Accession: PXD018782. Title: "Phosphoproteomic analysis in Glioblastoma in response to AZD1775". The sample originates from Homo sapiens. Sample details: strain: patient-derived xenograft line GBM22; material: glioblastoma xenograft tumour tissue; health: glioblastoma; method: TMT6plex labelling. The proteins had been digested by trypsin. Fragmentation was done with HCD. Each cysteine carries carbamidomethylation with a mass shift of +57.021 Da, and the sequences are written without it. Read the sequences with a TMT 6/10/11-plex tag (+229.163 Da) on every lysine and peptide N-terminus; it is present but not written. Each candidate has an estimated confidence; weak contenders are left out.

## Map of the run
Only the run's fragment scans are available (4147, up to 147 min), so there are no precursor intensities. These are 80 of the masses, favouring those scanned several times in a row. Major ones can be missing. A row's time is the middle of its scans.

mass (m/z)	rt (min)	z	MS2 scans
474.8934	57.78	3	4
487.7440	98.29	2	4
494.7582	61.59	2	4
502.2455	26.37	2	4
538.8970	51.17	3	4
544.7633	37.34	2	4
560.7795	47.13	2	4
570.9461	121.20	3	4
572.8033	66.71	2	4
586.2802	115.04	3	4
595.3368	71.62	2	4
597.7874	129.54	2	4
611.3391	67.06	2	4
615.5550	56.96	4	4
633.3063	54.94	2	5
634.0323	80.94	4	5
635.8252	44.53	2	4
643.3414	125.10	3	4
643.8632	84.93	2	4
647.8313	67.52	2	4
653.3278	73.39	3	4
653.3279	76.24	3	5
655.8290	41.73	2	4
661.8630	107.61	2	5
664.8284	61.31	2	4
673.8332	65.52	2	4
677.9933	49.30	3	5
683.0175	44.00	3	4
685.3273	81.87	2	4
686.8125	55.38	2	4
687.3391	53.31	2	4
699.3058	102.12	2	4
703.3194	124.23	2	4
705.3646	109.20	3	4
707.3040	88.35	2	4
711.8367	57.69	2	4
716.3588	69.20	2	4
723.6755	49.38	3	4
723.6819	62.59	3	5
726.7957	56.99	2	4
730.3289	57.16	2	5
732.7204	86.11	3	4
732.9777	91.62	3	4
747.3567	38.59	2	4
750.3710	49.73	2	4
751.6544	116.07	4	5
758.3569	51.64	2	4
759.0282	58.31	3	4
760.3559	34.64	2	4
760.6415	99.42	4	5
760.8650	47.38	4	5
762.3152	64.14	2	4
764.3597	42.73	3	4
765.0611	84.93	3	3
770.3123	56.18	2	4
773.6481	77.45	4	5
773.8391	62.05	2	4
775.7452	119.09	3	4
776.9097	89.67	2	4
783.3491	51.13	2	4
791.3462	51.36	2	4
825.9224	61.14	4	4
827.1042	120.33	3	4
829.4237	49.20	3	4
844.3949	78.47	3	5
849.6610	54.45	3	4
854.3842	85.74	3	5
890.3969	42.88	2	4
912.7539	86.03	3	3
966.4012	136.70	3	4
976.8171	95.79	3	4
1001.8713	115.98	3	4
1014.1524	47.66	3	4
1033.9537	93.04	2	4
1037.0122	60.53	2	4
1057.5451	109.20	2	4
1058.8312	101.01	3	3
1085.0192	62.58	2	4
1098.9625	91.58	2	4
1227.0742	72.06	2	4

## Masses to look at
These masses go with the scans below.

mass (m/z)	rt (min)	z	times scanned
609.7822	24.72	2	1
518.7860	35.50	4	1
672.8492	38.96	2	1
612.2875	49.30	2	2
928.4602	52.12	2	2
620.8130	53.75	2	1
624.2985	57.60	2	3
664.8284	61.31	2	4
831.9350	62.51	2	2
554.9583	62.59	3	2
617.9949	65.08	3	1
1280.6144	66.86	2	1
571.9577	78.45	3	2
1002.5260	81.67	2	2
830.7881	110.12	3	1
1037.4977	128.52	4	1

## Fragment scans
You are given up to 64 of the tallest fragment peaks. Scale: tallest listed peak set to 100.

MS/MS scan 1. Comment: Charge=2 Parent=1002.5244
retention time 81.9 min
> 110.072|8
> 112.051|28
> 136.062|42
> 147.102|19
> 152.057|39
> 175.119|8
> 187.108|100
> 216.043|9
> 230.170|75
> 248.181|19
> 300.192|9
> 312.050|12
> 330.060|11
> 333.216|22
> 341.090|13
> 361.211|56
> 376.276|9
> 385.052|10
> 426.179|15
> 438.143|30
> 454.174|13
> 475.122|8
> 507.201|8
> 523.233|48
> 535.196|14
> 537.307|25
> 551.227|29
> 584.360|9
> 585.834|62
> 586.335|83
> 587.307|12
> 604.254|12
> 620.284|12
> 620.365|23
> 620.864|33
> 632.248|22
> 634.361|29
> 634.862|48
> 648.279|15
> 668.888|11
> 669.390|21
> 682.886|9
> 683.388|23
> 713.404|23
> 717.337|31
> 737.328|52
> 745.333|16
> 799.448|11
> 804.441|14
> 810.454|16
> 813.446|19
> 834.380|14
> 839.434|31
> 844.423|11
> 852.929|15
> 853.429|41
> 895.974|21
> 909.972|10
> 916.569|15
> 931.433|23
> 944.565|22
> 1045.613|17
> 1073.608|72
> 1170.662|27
Leading candidate: MPEKEPPPPY[+79.9663]LPA - secure, 99%
Peak assignments:
187.108	y2
216.043	imm Y(ph)
230.170	tag ion
300.192	y3
333.216	a1
361.211	b1
438.143	internal PPY[+79.9663]
454.174	internal PY[+79.9663]L
535.196	internal PPPY[+79.9663]
551.227	internal PPY[+79.9663]L
584.360	internal PEK
585.834	b6 2+
586.335	b6 2+ 13C
587.307	b3
632.248	internal PPPPY[+79.9663]
634.361	b7 2+
648.279	internal PPPY[+79.9663]L
682.886	b8 2+
713.404	internal PEKE
737.328	y6
745.333	internal PPPPY[+79.9663]L
810.454	internal PEKEP
834.380	y7
844.423	b10-NH3 2+
852.929	b10 2+
916.569	a4
931.433	y8
944.565	b4
1045.613	a5
1073.608	b5
1170.662	b6

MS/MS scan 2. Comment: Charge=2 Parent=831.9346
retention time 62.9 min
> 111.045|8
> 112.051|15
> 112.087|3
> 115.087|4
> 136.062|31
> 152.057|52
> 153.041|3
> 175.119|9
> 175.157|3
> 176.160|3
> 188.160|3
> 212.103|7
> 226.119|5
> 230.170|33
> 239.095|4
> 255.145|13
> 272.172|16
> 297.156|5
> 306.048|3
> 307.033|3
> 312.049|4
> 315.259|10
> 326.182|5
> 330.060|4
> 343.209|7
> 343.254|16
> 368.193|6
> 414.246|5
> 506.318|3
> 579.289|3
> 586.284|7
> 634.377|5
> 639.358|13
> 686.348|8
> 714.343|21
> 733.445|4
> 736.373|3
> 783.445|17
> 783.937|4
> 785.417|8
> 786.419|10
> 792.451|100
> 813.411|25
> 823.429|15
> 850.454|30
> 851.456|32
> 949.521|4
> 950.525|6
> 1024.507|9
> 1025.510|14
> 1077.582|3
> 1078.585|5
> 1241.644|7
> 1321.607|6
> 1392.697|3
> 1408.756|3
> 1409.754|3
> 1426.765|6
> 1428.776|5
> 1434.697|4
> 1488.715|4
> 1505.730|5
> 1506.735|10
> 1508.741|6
Leading candidate: LY[+79.9663]QVPNPQAAPR - secure, 99%
Peak assignments:
112.087	imm R-NH3
175.119	y1
230.170	tag ion
255.145	y2-NH3
272.172	y2
297.156	internal PQA
315.259	a1
326.182	y3-NH3
343.209	y3
343.254	b1
368.193	internal PQAA
414.246	y4
579.289	internal PNPQAA
586.284	b2
639.358	y6
686.348	a3
714.343	b3
736.373	y7-NH3
785.417	a4
813.411	b4
850.454	y8
851.456	y8 13C
949.521	y9
1024.507	b6
1077.582	y10

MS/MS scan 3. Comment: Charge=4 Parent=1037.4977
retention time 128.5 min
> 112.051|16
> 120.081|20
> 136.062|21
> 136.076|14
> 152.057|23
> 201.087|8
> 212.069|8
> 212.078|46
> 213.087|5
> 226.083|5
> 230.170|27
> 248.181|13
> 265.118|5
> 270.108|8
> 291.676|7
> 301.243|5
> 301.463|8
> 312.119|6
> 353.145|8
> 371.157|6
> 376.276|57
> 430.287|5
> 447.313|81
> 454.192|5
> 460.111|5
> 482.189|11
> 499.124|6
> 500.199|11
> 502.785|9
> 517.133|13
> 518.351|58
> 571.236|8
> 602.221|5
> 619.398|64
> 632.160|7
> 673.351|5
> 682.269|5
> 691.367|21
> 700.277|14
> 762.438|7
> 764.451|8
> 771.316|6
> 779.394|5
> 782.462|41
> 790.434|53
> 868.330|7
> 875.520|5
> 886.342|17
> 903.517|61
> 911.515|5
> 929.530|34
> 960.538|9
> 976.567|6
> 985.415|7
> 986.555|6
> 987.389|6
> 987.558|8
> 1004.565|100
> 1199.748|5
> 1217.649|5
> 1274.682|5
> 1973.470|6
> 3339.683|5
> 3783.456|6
Leading candidate: VTCTVLTPDGT[+79.9663]EAEADVIENEDGTYDIFYTAAK - probable, 90%
Peak assignments:
120.081	imm F
136.076	imm Y
201.087	internal EA
213.087	internal PD
230.170	tag ion
265.118	internal TY
270.108	internal PDG
301.243	a1
371.157	internal TPDG
376.276	y1
430.287	b2
447.313	y2
518.351	y3
619.398	y4
673.351	b4-H2O
691.367	b4
762.438	a5
764.451	y5-H2O
782.462	y5
790.434	b5
875.520	a6
903.517	b6
911.515	y6-H2O
929.530	y6
976.567	a7
986.555	b7-H2O
1004.565	b7

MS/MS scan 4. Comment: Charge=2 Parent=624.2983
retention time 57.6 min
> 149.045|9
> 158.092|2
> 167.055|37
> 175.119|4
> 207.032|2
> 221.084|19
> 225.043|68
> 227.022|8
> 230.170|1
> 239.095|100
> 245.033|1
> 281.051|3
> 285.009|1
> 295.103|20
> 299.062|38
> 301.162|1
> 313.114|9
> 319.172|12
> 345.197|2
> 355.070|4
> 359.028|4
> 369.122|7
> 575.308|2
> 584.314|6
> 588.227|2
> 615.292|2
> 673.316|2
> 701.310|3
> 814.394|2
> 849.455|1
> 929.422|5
Leading candidate: DY[+79.9663]LIDGSR - probable, 90%
Peak assignments:
158.092	y1-NH3
175.119	y1
230.170	tag ion
301.162	y3-H2O
319.172	y3
345.197	b1
575.308	p-H3PO4 2+
588.227	b2
615.292	p-H2O 2+
673.316	a3
701.310	b3
814.394	b4
929.422	b5

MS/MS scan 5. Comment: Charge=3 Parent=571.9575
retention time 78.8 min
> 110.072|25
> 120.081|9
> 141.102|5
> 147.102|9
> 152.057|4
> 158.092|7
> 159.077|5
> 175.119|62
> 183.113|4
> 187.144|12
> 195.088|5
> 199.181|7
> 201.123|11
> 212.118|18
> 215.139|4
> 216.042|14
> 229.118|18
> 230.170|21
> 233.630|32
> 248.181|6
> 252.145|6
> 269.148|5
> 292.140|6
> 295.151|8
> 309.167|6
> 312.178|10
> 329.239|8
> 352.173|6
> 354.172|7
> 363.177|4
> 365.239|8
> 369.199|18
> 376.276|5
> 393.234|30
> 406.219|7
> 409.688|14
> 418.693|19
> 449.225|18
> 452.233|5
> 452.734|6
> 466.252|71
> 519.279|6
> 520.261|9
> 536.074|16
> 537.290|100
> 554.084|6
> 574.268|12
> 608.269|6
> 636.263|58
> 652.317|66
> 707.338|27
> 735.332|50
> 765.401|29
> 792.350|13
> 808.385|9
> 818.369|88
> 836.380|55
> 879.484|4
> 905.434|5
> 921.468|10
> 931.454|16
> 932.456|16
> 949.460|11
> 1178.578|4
Leading candidate: YY[+79.9663]VTIIDAPGHR - probable, 90% or Y[+79.9663]YVTIIDAPGHR - outside chance, 10%
The fragments leave the site open.
Peak assignments, assuming the first:
110.072	imm H
158.092	y1-NH3
175.119	y1
183.113	internal VT-H2O
187.144	internal TI-CO
195.088	internal GH
201.123	internal VT
215.139	internal TI
216.042	imm Y(ph)
229.118	internal ID
230.170	tag ion
233.630	y4 2+
269.148	y5 2+
292.140	internal PGH
295.151	y2-NH3
312.178	y2
352.173	y3-NH3
363.177	internal APGH
365.239	a1
369.199	y3
393.234	b1
449.225	y4-NH3
466.252	y4
520.261	y5-NH3
537.290	y5
608.269	a2
636.263	b2
652.317	y6
707.338	a3
735.332	b3
765.401	y7
808.385	a4
818.369	b4-H2O
836.380	b4
921.468	a5
931.454	b5-H2O
932.456	b5-H2O 13C
949.460	b5

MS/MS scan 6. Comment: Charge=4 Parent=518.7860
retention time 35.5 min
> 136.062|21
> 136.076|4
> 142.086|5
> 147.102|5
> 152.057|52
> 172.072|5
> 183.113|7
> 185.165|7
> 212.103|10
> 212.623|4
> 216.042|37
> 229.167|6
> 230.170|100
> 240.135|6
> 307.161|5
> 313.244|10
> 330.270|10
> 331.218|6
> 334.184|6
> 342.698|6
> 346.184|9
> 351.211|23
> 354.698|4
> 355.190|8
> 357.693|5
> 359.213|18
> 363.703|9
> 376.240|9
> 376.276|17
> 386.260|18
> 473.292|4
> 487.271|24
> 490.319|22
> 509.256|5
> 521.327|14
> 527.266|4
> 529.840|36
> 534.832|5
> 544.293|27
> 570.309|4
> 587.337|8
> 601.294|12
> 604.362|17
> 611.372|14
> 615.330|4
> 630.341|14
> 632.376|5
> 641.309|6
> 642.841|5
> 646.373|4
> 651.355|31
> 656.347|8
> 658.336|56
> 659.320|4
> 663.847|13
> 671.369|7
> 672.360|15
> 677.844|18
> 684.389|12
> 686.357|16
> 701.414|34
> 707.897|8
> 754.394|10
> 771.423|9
Leading candidate: EQGNIY[+79.9663]KPNNK - secure, 99%
Peak assignments:
136.076	imm Y
172.072	internal GN
212.103	internal PN
216.042	imm Y(ph)
230.170	tag ion
331.218	a1
342.698	y4-NH3 2+
351.211	y4 2+
359.213	b1
376.276	y1
473.292	y2-NH3
487.271	b2
490.319	y2
521.327	y5-NH3 2+
527.266	b3-NH3
529.840	y5 2+
544.293	b3
587.337	y3-NH3
601.294	internal Y[+79.9663]K
604.362	y3
630.341	a4
641.309	b4-NH3
642.841	y6-NH3 2+
651.355	y6 2+
658.336	b4
677.844	b7-NH3 2+
684.389	y4-NH3
686.357	b7 2+
701.414	y4
707.897	y7 2+
754.394	b5-NH3
771.423	b5

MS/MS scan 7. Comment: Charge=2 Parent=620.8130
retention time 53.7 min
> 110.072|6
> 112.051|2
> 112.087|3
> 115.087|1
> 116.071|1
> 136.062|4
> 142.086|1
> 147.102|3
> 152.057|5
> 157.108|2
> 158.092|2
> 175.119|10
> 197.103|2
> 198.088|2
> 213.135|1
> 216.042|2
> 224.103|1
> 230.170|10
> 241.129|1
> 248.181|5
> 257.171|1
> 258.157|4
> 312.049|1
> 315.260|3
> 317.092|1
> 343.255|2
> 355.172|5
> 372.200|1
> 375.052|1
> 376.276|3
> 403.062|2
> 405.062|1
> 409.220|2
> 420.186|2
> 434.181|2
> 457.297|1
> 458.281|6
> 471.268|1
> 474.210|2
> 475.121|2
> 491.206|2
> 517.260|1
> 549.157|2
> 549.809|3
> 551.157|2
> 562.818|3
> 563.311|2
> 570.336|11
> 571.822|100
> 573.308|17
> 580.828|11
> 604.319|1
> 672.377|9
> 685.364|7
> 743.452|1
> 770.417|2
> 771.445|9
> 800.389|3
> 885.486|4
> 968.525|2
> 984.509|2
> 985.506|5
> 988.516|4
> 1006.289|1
Leading candidate: IDDVVNT[+79.9663]R - secure, 99%
Peak assignments:
112.087	imm R-NH3
157.108	y1-H2O
158.092	y1-NH3
175.119	y1
230.170	tag ion
258.157	y2-H3PO4
315.260	a1
343.255	b1
372.200	y3-H3PO4
458.281	b2
471.268	y4-H3PO4
570.336	y5-H3PO4
571.822	p-H3PO4 2+
573.308	b3
672.377	b4
685.364	y6-H3PO4
743.452	a5
771.445	b5
800.389	y7-H3PO4
885.486	b6
968.525	b7-H3PO4

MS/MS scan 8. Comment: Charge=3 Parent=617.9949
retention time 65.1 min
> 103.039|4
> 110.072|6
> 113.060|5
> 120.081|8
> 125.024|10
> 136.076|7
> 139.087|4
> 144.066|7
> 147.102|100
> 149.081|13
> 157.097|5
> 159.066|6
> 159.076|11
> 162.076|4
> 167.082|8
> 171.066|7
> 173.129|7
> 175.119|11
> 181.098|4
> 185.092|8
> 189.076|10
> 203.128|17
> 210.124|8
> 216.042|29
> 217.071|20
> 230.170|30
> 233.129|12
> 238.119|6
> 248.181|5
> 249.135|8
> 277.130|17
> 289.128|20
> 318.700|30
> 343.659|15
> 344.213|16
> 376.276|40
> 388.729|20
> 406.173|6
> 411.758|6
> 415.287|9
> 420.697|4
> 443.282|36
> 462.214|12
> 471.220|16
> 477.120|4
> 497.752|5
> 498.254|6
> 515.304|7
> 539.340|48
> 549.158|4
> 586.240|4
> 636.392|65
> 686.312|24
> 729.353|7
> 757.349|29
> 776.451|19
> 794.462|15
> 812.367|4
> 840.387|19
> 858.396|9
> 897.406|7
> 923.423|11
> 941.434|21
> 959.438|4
Leading candidate: NVY[+79.9663]ATTVGTPYK - secure, 99%
Peak assignments:
136.076	imm Y
157.097	internal VG
159.076	internal GT
216.042	imm Y(ph)
230.170	tag ion
318.700	y3 2+
344.213	b1
376.276	y1
388.729	y5-H2O 2+
415.287	a2
443.282	b2
539.340	y2
636.392	y3
686.312	b3
729.353	a4
757.349	b4
776.451	y5-H2O
794.462	y5
840.387	b5-H2O
858.396	b5
941.434	b6-H2O
959.438	b6

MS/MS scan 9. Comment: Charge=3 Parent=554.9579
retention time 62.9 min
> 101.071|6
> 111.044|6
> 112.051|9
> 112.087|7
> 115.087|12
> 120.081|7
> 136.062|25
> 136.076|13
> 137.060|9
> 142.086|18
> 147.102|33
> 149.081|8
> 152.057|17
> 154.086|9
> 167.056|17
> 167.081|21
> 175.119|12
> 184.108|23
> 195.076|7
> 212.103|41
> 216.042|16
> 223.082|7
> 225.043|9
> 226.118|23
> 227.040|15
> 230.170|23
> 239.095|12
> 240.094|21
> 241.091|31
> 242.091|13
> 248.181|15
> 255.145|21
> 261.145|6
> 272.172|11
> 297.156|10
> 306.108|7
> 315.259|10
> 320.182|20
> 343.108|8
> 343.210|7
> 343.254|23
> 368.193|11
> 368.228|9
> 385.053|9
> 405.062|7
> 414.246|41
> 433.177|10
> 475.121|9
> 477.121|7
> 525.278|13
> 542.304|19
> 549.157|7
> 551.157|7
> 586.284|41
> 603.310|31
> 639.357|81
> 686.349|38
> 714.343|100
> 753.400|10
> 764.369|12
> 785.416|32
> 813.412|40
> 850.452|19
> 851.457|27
The same neutral mass as scan 2, at another charge and at about the same time. Recurring here: that scan's b3, b4, y1, y2, y3, y4, y6 and y8.
Leading candidate: LY[+79.9663]QVPNPQAAPR - secure, 99%
Peak assignments:
101.071	imm Q
112.087	imm R-NH3
136.076	imm Y
175.119	y1
184.108	internal PN-CO
212.103	internal PN
216.042	imm Y(ph)
226.118	internal PQ
230.170	tag ion
255.145	y2-NH3
272.172	y2
297.156	internal PQA
315.259	a1
320.182	y6 2+
343.210	y3
343.254	b1
368.193	internal PQAA
414.246	y4
525.278	y5-NH3
542.304	y5
586.284	b2
639.357	y6
686.349	a3
714.343	b3
753.400	y7
785.416	a4
813.412	b4
850.452	y8

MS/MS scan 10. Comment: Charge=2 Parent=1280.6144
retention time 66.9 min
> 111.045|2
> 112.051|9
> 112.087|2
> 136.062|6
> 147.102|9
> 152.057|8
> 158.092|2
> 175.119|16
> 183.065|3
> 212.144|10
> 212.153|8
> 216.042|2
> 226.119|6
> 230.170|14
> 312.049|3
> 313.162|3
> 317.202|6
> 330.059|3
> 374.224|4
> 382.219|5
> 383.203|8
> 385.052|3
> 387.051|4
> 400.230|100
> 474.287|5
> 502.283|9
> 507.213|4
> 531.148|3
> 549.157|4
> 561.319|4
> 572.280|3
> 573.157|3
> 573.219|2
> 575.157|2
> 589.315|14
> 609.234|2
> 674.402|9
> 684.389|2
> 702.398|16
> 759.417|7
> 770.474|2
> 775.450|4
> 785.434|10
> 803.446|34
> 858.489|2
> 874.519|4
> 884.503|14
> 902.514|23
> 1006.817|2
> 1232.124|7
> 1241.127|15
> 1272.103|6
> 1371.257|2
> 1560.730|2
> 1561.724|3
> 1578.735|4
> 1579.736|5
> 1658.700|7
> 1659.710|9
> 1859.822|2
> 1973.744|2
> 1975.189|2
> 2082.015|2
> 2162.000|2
Leading candidate: SGQSLTVPES[+79.9663]TYTSIQGDPQR - outside chance, 25% or SGQSLTVPESTYTS[+79.9663]IQGDPQR - outside chance, 25% or SGQSLTVPEST[+79.9663]YTSIQGDPQR - outside chance, 15% or SGQSLTVPESTY[+79.9663]TSIQGDPQR - outside chance, 15%
The fragments leave the site open.
Peak assignments, assuming the first:
112.087	imm R-NH3
158.092	y1-NH3
175.119	y1
226.119	internal PQ
230.170	tag ion
317.202	b1
374.224	b2
382.219	y3-H2O
383.203	y3-NH3
400.230	y3
474.287	a3
502.283	b3
561.319	a4
572.280	y5
589.315	b4
674.402	a5
684.389	b5-H2O
702.398	b5
775.450	a6
785.434	b6-H2O
803.446	b6
874.519	a7
884.503	b7-H2O
902.514	b7
1272.103	p-NH3 2+
1560.730	y14-H3PO4
1561.724	y14-H3PO4 13C
1658.700	y14
1659.710	y14 13C

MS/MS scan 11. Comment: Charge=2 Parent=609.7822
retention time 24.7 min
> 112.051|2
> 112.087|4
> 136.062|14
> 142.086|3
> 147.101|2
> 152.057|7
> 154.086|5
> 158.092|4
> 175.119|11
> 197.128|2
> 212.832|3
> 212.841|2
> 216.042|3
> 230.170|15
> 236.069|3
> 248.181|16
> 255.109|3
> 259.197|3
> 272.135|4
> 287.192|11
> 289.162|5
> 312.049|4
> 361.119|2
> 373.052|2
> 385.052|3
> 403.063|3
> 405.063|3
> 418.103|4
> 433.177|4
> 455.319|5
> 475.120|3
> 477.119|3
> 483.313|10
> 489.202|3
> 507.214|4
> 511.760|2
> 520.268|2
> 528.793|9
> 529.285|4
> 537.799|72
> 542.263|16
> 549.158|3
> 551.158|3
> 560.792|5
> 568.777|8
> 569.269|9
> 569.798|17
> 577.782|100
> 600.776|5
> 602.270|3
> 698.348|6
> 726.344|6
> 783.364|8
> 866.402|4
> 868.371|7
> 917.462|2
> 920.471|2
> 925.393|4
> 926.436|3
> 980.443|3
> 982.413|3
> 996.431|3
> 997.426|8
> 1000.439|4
Leading candidate: GPVY[+79.9663]GM[+15.9949]NR - secure, 99%
Peak assignments:
112.087	imm R-NH3
158.092	y1-NH3
175.119	y1
216.042	imm Y(ph)
230.170	tag ion
259.197	a1
272.135	y2-NH3
287.192	b1
289.162	y2
455.319	a3
483.313	b3
560.792	p-H3PO4 2+
577.782	p-CH4SO 2+
600.776	p-H2O 2+
698.348	a4
726.344	b4
783.364	b5
866.402	b6-CH4SO
868.371	y7-CH4SO
980.443	b7-CH4SO

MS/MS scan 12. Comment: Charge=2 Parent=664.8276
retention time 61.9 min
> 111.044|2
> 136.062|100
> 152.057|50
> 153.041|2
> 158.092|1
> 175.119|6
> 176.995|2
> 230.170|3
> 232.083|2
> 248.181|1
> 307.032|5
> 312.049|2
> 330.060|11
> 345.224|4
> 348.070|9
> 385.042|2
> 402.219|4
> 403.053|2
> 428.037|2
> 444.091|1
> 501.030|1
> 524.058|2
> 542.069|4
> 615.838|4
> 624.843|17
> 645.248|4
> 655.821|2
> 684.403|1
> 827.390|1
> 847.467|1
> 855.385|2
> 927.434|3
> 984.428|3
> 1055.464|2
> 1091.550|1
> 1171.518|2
Leading candidate: GDY[+79.9663]PLEAVR - probable, 90%
Peak assignments:
158.092	y1-NH3
175.119	y1
230.170	tag ion
345.224	y3
402.219	b2
615.838	p-H3PO4 2+
645.248	b3
655.821	p-H2O 2+
684.403	y6
827.390	a5
855.385	b5
927.434	y7
984.428	b6
1055.464	b7

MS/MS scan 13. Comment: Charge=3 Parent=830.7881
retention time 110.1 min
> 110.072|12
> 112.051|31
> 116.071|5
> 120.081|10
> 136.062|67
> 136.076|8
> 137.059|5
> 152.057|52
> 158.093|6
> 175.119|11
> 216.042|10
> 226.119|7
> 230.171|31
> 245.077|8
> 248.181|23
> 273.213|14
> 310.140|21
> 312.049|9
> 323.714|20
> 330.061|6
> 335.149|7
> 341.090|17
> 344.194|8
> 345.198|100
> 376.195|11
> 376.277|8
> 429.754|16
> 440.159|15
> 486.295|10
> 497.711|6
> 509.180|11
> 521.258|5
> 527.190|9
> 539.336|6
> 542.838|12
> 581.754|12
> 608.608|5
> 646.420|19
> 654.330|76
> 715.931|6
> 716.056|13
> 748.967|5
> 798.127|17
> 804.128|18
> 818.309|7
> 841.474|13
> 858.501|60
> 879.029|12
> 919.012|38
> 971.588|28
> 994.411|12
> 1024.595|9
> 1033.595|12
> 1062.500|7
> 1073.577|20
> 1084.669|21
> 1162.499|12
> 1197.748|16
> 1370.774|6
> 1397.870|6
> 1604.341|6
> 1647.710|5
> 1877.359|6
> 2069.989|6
Leading candidate: DPPDPY[+79.9663]VSLLLLPDKNR - secure, 99%
Peak assignments:
136.076	imm Y
158.093	y1-NH3
175.119	y1
216.042	imm Y(ph)
230.171	tag ion
310.140	internal PPD
323.714	y3 2+
341.090	internal PY[+79.9663]
345.198	b1
429.754	y5 2+
440.159	internal PY[+79.9663]V
486.295	y6 2+
527.190	internal PY[+79.9663]VS
542.838	y7 2+
646.420	y3
654.330	b4
716.056	y16 3+
748.967	y11 2+
798.127	p-H3PO4 3+
841.474	y5-NH3
858.501	y5
919.012	y13 2+
971.588	y6
994.411	b6
1073.577	y16 2+
1084.669	y7
1162.499	b8-H2O
1197.748	y8
1397.870	y10

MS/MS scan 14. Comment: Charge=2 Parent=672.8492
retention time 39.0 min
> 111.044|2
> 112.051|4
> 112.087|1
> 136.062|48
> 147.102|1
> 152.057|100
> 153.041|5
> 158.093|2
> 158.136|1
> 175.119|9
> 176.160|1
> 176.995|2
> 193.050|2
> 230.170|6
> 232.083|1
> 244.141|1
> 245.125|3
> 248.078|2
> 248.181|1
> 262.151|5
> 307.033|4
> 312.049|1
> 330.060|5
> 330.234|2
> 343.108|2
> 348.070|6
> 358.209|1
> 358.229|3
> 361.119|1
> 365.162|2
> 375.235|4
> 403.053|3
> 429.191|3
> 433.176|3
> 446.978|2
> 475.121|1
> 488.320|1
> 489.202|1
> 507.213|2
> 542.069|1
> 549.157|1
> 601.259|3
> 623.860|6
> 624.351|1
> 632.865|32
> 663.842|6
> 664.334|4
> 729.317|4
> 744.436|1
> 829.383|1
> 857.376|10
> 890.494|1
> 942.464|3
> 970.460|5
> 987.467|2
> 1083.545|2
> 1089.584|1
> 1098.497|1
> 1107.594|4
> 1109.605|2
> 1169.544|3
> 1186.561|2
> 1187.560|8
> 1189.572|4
Leading candidate: QY[+79.9663]QQIISR - secure, 99%
Peak assignments:
112.087	imm R-NH3
158.093	y1-NH3
175.119	y1
230.170	tag ion
244.141	y2-H2O
245.125	y2-NH3
262.151	y2
330.234	a1
358.209	y3-NH3
358.229	b1
375.235	y3
488.320	y4
601.259	b2
623.860	p-H3PO4 2+
663.842	p-H2O 2+
664.334	p-NH3 2+
729.317	b3
744.436	y6
829.383	a4
857.376	b4
942.464	a5
970.460	b5
987.467	y7
1083.545	b6

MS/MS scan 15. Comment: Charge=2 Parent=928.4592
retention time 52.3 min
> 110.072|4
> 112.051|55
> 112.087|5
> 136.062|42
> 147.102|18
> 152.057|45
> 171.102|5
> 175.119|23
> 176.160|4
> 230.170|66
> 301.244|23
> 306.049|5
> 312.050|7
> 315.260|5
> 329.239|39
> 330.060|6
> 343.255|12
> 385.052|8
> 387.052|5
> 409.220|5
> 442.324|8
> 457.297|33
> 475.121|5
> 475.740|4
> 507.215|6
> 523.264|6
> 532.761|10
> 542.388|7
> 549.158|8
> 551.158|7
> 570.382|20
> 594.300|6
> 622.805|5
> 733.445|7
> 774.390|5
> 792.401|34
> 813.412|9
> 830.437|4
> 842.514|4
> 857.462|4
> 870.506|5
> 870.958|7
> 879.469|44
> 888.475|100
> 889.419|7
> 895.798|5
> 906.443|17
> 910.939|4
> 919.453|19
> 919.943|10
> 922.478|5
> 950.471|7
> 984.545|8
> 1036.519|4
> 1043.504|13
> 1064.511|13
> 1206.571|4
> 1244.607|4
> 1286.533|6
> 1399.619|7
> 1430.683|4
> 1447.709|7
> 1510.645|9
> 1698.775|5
Leading candidate: VQIY[+79.9663]HNPTANSFR - secure, 99%
Peak assignments:
110.072	imm H
112.087	imm R-NH3
175.119	y1
230.170	tag ion
301.244	a1
329.239	b1
409.220	y3
457.297	b2
523.264	y4
532.761	b6 2+
542.388	a3
570.382	b3
594.300	y5
622.805	b8-H2O 2+
774.390	y7-H2O
792.401	y7
813.412	b4
879.469	p-H3PO4 2+
889.419	y8-NH3
906.443	y8
919.453	p-H2O 2+
919.943	p-NH3 2+
922.478	a5
950.471	b5
1036.519	a6
1043.504	y9
1064.511	b6
1244.607	b8-H2O
1286.533	y10
1399.619	y11
1510.645	y12-NH3

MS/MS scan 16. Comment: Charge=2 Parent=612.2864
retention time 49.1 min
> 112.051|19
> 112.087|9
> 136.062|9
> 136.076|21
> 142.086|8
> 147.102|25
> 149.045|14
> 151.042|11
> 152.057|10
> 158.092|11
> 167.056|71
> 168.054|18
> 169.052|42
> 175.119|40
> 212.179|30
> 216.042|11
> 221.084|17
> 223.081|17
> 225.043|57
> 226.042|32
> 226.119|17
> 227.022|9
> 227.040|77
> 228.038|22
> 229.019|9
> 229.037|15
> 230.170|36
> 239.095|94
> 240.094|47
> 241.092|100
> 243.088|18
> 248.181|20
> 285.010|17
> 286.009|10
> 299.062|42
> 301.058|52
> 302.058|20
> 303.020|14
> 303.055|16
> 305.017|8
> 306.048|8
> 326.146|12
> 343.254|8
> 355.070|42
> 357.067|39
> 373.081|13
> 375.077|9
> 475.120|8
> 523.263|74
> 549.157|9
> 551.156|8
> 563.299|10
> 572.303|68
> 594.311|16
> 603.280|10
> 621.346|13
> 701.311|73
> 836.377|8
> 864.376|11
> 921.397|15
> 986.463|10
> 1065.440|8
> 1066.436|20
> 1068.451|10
Leading candidate: LY[+79.9663]DYGQR - secure, 99%
Peak assignments:
112.087	imm R-NH3
136.076	imm Y
158.092	y1-NH3
175.119	y1
216.042	imm Y(ph)
230.170	tag ion
343.254	b1
523.263	y4
563.299	p-H3PO4 2+
603.280	p-H2O 2+
701.311	b3
836.377	a4
864.376	b4
921.397	b5

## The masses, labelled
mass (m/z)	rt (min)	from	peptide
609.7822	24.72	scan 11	GPVY[+79.9663]GM[+15.9949]NR
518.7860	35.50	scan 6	EQGNIY[+79.9663]KPNNK
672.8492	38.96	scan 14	QY[+79.9663]QQIISR
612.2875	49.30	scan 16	LY[+79.9663]DYGQR
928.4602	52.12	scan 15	VQIY[+79.9663]HNPTANSFR
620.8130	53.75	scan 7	IDDVVNT[+79.9663]R
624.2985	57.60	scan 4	DY[+79.9663]LIDGSR
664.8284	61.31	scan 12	GDY[+79.9663]PLEAVR
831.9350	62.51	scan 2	LY[+79.9663]QVPNPQAAPR
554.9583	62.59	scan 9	LY[+79.9663]QVPNPQAAPR
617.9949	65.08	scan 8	NVY[+79.9663]ATTVGTPYK
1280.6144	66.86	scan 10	SGQSLTVPES[+79.9663]TYTSIQGDPQR (site uncertain)
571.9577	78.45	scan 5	YY[+79.9663]VTIIDAPGHR (site uncertain)
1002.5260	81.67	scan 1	MPEKEPPPPY[+79.9663]LPA
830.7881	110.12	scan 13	DPPDPY[+79.9663]VSLLLLPDKNR
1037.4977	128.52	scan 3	VTCTVLTPDGT[+79.9663]EAEADVIENEDGTYDIFYTAAK